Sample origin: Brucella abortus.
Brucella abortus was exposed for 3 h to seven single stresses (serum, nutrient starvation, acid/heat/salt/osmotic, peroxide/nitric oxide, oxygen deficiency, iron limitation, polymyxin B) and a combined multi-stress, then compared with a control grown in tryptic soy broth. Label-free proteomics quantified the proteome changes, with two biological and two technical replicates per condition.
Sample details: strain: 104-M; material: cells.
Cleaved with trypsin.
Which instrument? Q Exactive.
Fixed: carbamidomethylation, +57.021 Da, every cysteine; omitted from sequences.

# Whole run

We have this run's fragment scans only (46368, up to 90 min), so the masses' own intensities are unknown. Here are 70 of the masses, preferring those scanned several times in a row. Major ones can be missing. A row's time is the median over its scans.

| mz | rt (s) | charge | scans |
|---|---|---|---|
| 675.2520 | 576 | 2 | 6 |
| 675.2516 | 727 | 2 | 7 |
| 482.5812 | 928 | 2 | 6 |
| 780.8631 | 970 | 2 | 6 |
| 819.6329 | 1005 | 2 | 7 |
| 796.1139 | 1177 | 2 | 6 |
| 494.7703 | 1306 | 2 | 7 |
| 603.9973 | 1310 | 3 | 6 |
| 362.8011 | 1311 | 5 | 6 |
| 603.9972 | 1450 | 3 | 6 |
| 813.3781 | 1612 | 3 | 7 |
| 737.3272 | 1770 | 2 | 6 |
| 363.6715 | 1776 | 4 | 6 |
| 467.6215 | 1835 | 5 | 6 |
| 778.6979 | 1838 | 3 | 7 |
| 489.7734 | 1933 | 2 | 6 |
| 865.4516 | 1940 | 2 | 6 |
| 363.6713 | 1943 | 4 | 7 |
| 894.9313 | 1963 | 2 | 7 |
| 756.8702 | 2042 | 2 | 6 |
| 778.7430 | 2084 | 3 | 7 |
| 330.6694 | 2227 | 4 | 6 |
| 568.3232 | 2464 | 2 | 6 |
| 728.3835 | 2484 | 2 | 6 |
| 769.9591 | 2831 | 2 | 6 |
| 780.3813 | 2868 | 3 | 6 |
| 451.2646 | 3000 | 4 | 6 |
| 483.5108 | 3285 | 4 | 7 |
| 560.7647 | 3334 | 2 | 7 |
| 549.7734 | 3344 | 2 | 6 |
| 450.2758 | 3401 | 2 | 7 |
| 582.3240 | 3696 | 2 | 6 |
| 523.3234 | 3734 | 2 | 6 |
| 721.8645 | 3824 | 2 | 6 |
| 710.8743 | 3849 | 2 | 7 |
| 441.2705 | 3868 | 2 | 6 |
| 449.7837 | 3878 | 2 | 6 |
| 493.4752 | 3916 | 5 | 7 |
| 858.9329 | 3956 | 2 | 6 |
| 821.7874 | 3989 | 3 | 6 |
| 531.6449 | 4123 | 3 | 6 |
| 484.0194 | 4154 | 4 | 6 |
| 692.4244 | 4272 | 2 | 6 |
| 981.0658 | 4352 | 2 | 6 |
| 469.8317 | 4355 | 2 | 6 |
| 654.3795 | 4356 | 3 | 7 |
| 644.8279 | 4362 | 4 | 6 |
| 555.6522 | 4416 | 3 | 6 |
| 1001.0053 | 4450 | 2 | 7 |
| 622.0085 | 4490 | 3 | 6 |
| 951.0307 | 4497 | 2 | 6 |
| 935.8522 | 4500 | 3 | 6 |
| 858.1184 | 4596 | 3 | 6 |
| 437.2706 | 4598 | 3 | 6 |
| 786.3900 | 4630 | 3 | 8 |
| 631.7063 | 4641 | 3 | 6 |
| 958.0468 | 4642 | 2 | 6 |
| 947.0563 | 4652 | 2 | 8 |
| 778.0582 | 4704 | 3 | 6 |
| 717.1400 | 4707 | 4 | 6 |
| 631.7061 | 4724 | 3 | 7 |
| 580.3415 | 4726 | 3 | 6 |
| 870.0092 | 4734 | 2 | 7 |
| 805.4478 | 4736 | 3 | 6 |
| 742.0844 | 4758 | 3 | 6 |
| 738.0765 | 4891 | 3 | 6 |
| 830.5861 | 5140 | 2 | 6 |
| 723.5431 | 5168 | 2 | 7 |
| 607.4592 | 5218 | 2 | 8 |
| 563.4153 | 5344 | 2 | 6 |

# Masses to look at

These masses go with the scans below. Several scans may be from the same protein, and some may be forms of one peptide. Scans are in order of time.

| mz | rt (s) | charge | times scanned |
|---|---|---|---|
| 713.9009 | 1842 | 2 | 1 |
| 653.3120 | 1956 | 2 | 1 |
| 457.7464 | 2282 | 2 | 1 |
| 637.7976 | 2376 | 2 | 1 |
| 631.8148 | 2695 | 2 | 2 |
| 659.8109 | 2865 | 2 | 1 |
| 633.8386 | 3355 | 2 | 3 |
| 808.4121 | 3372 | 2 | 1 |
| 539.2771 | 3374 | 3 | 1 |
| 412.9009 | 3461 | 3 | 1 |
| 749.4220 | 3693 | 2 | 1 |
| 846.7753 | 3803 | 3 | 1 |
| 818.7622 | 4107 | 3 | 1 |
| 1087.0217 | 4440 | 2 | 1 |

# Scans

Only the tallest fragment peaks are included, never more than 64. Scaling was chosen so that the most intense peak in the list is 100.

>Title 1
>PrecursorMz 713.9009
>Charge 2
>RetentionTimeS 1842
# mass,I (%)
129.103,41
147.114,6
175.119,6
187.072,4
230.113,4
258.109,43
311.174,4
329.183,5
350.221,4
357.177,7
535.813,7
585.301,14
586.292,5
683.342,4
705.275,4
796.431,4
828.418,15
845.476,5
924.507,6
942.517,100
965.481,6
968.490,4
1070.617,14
Ions assigned: 147.114 y1 +K, 845.476 y8, 942.517 y9 +P, 1070.617 y10 +K, 535.813 y10^2+, 187.072 b2 +AD, 258.109 b3 +A, 357.177 b4 +V, 968.490 b10, 129.103 y1-H2O, 924.507 y9-H2O, 311.174 b7-H2O^2+, 230.113 a3, 329.183 a4
Assignment: ADAVKPGLSEQALK
Chance of being right: 99%
Protein: PolyA polymerase family protein (BruAb1_1542, Q57BW5)

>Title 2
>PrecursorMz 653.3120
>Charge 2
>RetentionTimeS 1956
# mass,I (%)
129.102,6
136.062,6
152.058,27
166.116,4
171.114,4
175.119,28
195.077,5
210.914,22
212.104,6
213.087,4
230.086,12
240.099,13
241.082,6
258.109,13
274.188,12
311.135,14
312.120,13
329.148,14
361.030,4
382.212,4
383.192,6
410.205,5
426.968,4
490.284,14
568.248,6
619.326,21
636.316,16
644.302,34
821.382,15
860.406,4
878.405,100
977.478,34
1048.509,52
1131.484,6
Ions assigned: 175.119 y1 +R, 490.284 y4 +AMI, 619.326 y5 +E, 821.382 y7 +SD, 878.405 y8 +G, 977.478 y9 +V, 1048.509 y10 +A, 258.109 b2 +QE, 329.148 b3 +A, 1131.484 b11, 860.406 y8-H2O, 240.099 b2-H2O, 241.082 b2-NH3, 311.135 b3-H2O, 312.120 b3-NH3, 410.205 b4-H2O, 644.302 prec-H2O^2+, 171.114 internal AV
Assignment: QEAVGSDEAMIR
Chance of being right: 99%
Protein: PolyA polymerase family protein (BruAb1_1542, Q57BW5)

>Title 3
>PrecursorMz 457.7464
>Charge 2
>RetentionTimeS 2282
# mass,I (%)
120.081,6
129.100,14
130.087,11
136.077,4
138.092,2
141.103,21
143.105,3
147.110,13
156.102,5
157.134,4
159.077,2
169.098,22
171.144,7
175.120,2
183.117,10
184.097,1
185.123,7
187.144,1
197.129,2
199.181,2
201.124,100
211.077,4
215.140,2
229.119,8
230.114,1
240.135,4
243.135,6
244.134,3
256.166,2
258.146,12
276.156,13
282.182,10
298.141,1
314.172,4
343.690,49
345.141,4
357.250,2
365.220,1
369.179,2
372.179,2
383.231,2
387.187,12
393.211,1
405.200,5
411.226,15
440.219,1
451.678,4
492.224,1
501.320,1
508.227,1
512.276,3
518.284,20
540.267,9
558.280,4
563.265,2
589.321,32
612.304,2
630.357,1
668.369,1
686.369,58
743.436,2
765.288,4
Ions assigned: 276.156 y2 +EK, 405.200 y3 +E, 518.284 y4 +L, 589.321 y5 +A, 686.369 y6 +P, 343.690 y6^2+, 229.119 b2 +DL, 130.087 y1-NH3, 258.146 y2-H2O, 387.187 y3-H2O, 668.369 y6-H2O, 201.124 a2, 141.103 internal PA-CO, 169.098 internal PA, 215.140 internal LE-CO, 243.135 internal LE, 282.182 internal LPA, 314.172 internal ALE, 372.179 internal LEE, 411.226 internal PALE, 540.267 internal PALEE
Assignment: DLPALEEK
Chance of being right: 99%
Protein: Acetyltransferase, GNAT family (BruAb1_1669, Q57BJ6)

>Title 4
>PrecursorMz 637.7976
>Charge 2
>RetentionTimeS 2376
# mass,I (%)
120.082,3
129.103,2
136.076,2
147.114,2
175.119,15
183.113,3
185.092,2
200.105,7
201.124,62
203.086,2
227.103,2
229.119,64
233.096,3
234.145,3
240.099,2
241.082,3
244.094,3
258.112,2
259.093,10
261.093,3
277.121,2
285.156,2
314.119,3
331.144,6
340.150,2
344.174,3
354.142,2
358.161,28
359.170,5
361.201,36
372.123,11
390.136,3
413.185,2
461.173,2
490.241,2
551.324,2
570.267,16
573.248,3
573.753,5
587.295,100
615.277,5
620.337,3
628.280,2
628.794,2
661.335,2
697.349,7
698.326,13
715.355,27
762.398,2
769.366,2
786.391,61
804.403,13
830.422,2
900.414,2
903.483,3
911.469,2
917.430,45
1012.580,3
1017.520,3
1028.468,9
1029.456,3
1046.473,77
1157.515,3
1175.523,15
Ions assigned: 175.119 y1 +R, 361.201 y2 +W, 490.241 y3 +E, 587.295 y4 +P, 715.355 y5 +Q, 786.391 y6 +A, 917.430 y7 +M, 1046.473 y8 +E, 1175.523 y9 +E, 229.119 b2 +VE, 358.161 b3 +E, 344.174 y2-NH3, 570.267 y4-NH3, 697.349 y5-H2O, 698.326 y5-NH3, 769.366 y6-NH3, 1028.468 y8-H2O, 1029.456 y8-NH3, 1157.515 y9-H2O, 340.150 b3-H2O, 201.124 a2, 628.794 prec-H2O^2+, 200.105 internal AQ, 203.086 internal MA, 227.103 internal PE, 233.096 internal EM-CO, 241.082 internal EE-H2O, 259.093 internal EE, 261.093 internal EM, 331.144 internal MAQ, 372.123 internal EEM-H2O, 390.136 internal EEM, 413.185 internal PEW, 461.173 internal EEMA
Assignment: VEEMAQPEWR
Chance of being right: 99%
Protein: Acetyltransferase, GNAT family (BruAb1_1669, Q57BJ6)

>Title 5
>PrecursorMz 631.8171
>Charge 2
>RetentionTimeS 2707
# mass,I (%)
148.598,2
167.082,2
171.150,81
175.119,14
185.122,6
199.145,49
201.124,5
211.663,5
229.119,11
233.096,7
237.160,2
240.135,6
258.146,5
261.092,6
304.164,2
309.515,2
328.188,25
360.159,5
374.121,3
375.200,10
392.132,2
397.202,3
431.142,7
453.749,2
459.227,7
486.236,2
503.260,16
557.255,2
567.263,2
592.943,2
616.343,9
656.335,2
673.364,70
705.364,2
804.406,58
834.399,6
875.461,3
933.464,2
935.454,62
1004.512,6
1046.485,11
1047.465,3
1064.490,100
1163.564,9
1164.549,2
Ions assigned: 175.119 y1 +R, 304.164 y2 +E, 375.200 y3 +A, 503.260 y4 +Q, 616.343 y5 +L, 673.364 y6 +G, 804.406 y7 +M, 935.454 y8 +M, 1064.490 y9 +E, 1163.564 y10 +V, 199.145 b2 +VV, 328.188 b3 +E, 459.227 b4 +M, 486.236 y4-NH3, 656.335 y6-NH3, 1046.485 y9-H2O, 1047.465 y9-NH3, 171.150 a2, 201.124 internal VE-CO, 229.119 internal VE, 233.096 internal EM-CO, 261.092 internal EM, 360.159 internal VEM, 374.121 internal EMM-H2O, 392.132 internal EMM
Assignment: VVEMMGLQAER
Chance of being right: 99%
Protein: Acetyltransferase, GNAT family (BruAb1_1669, Q57BJ6)

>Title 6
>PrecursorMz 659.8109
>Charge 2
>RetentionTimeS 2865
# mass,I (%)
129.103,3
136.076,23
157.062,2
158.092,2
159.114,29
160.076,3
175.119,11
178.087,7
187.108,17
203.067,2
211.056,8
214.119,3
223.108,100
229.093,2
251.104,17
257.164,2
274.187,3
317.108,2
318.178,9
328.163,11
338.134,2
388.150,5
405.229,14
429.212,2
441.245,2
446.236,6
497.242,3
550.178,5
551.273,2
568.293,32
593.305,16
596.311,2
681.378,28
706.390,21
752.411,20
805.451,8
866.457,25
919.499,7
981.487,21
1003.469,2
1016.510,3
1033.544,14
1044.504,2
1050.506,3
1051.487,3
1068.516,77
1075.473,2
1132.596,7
Ions assigned: 175.119 y1 +R, 274.187 y2 +V, 405.229 y3 +M, 568.293 y4 +Y, 681.378 y5 +L, 752.411 y6 +A, 866.457 y7 +N, 981.487 y8 +D, 1068.516 y9 +S, 251.104 b2 +SY, 338.134 b3 +S, 158.092 y1-NH3, 257.164 y2-NH3, 1050.506 y9-H2O, 1051.487 y9-NH3, 550.178 b5-NH3, 223.108 a2, 203.067 internal SD, 317.108 internal SDN, 388.150 internal SDNA, 136.076 imm. Y
Assignment: SYSDNALYMVR
Chance of being right: 99%
Protein: Acetyltransferase, GNAT family (BruAb1_1669, Q57BJ6)
Further peaks fit a co-eluting peptide: SVVNNVLFQGNK, charge 2, m/z 659.86; its peaks: 187.108 b2, 318.178 y3, 446.236 y4, 593.305 y5, 706.390 y6, 919.499 y8, 1033.544 y9

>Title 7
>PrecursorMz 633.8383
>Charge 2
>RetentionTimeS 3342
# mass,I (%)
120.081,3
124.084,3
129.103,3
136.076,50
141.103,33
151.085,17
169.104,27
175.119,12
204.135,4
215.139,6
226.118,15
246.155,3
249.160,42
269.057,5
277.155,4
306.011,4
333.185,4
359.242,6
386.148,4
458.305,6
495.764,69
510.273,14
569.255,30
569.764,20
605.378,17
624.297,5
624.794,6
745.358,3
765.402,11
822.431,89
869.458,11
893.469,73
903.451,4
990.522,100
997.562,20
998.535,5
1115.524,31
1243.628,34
Ions assigned: 175.119 y1 +R, 246.155 y2 +A, 359.242 y3 +L, 458.305 y4 +V, 605.378 y5 +F, 822.431 y7 +GC, 893.469 y8 +A, 990.522 y9 +P, 495.764 y9^2+, 277.155 b2 +LY, 249.160 a2, 226.118 internal PAG, 386.148 internal PAGC, 120.081 imm. F, 136.076 imm. Y
Assignment: LYPAGCFVLAR
Chance of being right: 99%
Protein: Acetyltransferase, GNAT family (BruAb1_1669, Q57BJ6)

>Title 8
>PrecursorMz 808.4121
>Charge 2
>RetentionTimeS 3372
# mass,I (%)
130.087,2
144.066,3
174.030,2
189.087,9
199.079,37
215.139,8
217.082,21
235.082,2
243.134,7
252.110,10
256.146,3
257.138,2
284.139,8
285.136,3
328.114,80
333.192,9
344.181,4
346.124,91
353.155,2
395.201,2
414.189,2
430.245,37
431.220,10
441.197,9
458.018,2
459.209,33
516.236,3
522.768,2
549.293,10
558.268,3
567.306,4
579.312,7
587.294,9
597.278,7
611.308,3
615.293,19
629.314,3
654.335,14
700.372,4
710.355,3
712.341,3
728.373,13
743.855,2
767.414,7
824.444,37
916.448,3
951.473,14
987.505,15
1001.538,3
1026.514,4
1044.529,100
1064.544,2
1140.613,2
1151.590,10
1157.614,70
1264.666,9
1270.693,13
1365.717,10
Ions assigned: 333.192 y2 +WK, 430.245 y3 +P, 567.306 y4 +H, 654.335 y5 +S, 767.414 y6 +I, 824.444 y7 +G, 987.505 y8 +Y, 1044.529 y9 +G, 522.768 y9^2+, 1157.614 y10 +L, 579.312 y10^2+, 1270.693 y11 +I, 700.372 y12^2+ +E, 217.082 b2 +DT, 346.124 b3 +E, 459.209 b4 +I, 629.314 b6 +LG, 130.087 y1-NH3, 549.293 y4-H2O, 1026.514 y9-H2O, 328.114 b3-H2O, 441.197 b4-H2O, 611.308 b6-H2O, 189.087 a2, 215.139 internal EI-CO, 243.134 internal EI, 256.146 internal PW-CO, 284.139 internal PW, 344.181 internal TEI, 395.201 internal GISH
Assignment: DTEILGYGISHPWK
Chance of being right: 99%
Protein: Acetyltransferase, GNAT family (BruAb1_1669, Q57BJ6)

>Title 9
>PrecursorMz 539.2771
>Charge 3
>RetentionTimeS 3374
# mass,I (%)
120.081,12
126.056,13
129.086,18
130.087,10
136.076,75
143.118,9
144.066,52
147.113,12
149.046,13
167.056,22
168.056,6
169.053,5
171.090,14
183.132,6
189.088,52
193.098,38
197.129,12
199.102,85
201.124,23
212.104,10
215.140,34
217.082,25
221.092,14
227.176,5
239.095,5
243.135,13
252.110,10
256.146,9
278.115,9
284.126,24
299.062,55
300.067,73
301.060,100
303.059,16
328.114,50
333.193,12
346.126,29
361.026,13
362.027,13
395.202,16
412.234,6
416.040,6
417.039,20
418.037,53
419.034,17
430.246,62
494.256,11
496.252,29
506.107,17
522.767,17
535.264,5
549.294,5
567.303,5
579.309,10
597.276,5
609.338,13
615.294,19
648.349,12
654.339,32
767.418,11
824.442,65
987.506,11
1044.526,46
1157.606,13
Same neutral mass as scan 8, at another charge and at about the same time. The peaks in common include that scan's y5, y6, y7, y8, y9, y9^2+, y10 and y10^2+.
Ions assigned: 147.113 y1 +K, 333.193 y2 +W, 430.246 y3 +P, 567.303 y4 +H, 654.339 y5 +S, 767.418 y6 +I, 824.442 y7 +G, 987.506 y8 +Y, 494.256 y8^2+, 1044.526 y9 +G, 522.767 y9^2+, 1157.606 y10 +L, 579.309 y10^2+, 217.082 b2 +DT, 346.126 b3 +E, 130.087 y1-NH3, 412.234 y3-H2O, 549.294 y4-H2O, 328.114 b3-H2O, 189.088 a2, 278.115 internal GYG, 395.202 internal GISH, 136.076 imm. Y
Assignment: DTEILGYGISHPWK
Chance of being right: 99%
Protein: Acetyltransferase, GNAT family (BruAb1_1669, Q57BJ6)

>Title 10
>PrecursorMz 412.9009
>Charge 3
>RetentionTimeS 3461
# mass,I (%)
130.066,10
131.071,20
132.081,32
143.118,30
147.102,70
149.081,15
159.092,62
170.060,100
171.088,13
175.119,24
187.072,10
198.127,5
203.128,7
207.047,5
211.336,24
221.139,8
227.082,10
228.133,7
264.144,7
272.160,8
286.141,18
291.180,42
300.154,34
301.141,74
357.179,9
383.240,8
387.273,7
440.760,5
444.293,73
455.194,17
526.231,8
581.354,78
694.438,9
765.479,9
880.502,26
Ions assigned: 175.119 y1 +R, 387.273 y3 +LV, 444.293 y4 +G, 581.354 y5 +H, 291.180 y5^2+, 694.438 y6 +I, 765.479 y7 +A, 383.240 y7^2+, 880.502 y8 +D, 440.760 y8^2+, 286.141 internal GID, 300.154 internal IDA, 357.179 internal GIDA, 159.092 imm. W
Assignment: WGIDAIHGLVR
Chance of being right: 99%
Protein: PolyA polymerase family protein (BruAb1_1542, Q57BW5)

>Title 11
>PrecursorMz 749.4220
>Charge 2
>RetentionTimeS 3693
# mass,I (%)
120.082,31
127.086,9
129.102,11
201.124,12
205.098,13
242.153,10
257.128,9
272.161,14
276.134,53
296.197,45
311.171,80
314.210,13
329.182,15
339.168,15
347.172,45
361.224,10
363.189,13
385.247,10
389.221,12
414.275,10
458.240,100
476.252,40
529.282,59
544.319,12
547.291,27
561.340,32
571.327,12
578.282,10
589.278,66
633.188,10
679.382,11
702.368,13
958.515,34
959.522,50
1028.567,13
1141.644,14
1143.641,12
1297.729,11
Ions assigned: 363.189 y3 +SEK, 589.278 y5 +PE, 702.368 y6 +L, 1028.567 y9 +NLV, 1141.644 y10 +L, 571.327 y10^2+, 1297.729 y12 +GV, 257.128 b3 +QAG, 129.102 y1-H2O, 339.168 b4-NH3, 679.382 b7-NH3
Assignment: QAGVLNLVLPESEK with an M+1 precursor
Chance of being right: 99%
Protein: PolyA polymerase family protein (BruAb1_1542, Q57BW5)

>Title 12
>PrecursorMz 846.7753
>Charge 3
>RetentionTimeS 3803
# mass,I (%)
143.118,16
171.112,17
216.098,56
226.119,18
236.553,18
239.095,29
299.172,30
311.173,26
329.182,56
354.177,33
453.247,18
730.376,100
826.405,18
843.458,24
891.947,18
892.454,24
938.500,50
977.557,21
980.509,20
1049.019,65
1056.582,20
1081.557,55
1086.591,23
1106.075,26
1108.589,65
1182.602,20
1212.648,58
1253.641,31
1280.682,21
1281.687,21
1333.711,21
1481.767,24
Ions assigned: 730.376 y6, 980.509 y8 +HL, 1081.557 y9 +T, 1182.602 y10 +T, 1253.641 y11 +A, 1481.767 y13 +DL, 891.947 y16^2+ +SDV, 1049.019 y20^2+, 1212.648 y23^2+ +TLL, 216.098 b2 +NT, 329.182 b3 +L, 843.458 b9, 311.173 b3-H2O, 143.118 internal LG-CO, 171.112 internal LG, 453.247 internal TTHL, 892.454 y16^2+ iso1
Assignment: NTLLGTGVSDVDLATTHLPEETVR
Chance of being right: 99%
Protein: PolyA polymerase family protein (BruAb1_1542, Q57BW5)

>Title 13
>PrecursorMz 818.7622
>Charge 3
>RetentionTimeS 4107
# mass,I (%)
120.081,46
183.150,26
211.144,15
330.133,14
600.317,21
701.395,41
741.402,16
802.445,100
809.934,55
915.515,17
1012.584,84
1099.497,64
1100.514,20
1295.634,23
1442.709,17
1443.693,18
Ions assigned: 701.395 y7, 802.445 y8 +T, 915.515 y9 +I, 1012.584 y10 +P, 1099.497 b10, 1295.634 b12 +PV, 1442.709 b13 +F, 183.150 internal PI-CO, 211.144 internal PI, 120.081 imm. F
Assignment: LLDAAEHYDAPVFPITGGDLLAR
Chance of being right: 90%
Protein: PolyA polymerase family protein (BruAb1_1542, Q57BW5)

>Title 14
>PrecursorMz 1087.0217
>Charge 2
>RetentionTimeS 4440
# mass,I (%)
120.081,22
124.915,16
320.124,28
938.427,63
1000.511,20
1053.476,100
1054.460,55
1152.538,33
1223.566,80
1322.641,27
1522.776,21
Ions assigned: 938.427 y8, 1053.476 y9 +N(+0.98), 1152.538 y10 +V, 1223.566 y11 +A, 1322.641 y12 +V, 1522.776 y14 +SL, 320.124 b3 +DGF, 120.081 imm. F
Assignment: DGFVTMSLVAVN(+0.98)GSQGFWEK
Chance of being right: 90%
Protein: Acetyltransferase, GNAT family (BruAb1_1669, Q57BJ6)

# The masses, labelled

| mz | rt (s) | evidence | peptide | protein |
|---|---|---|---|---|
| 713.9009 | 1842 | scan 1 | ADAVKPGLSEQALK | PolyA polymerase family protein (Q57BW5) |
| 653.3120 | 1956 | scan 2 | QEAVGSDEAMIR | PolyA polymerase family protein (Q57BW5) |
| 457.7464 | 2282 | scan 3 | DLPALEEK | Acetyltransferase, GNAT family (Q57BJ6) |
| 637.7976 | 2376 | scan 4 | VEEMAQPEWR | Acetyltransferase, GNAT family (Q57BJ6) |
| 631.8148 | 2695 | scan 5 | VVEMMGLQAER | Acetyltransferase, GNAT family (Q57BJ6) |
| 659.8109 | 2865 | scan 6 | SYSDNALYMVR | Acetyltransferase, GNAT family (Q57BJ6) |
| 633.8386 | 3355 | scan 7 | LYPAGCFVLAR | Acetyltransferase, GNAT family (Q57BJ6) |
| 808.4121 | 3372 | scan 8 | DTEILGYGISHPWK | Acetyltransferase, GNAT family (Q57BJ6) |
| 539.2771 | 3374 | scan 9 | DTEILGYGISHPWK | Acetyltransferase, GNAT family (Q57BJ6) |
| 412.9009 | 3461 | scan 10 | WGIDAIHGLVR | PolyA polymerase family protein (Q57BW5) |
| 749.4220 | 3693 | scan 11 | QAGVLNLVLPESEK with an M+1 precursor | PolyA polymerase family protein (Q57BW5) |
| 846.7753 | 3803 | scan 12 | NTLLGTGVSDVDLATTHLPEETVR | PolyA polymerase family protein (Q57BW5) |
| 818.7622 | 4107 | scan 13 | LLDAAEHYDAPVFPITGGDLLAR | PolyA polymerase family protein (Q57BW5) |
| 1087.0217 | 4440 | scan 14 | DGFVTMSLVAVN(+0.98)GSQGFWEK | Acetyltransferase, GNAT family (Q57BJ6) |

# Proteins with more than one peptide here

- Scans 1, 2, 10, 11, 12 and 13: 6 peptides of PolyA polymerase family protein (BruAb1_1542, Q57BW5). These scans cover residues 42-65, 231-255, 304-317, 341-352 and 359-381 of its 423 residues.
- Scans 3, 4, 5, 6, 7, 8, 9 and 14: 7 peptides of Acetyltransferase, GNAT family (BruAb1_1669, Q57BJ6). These scans cover residues 2-11, 45-69, 110-140, 147-154 and 157-167 of its 169 residues.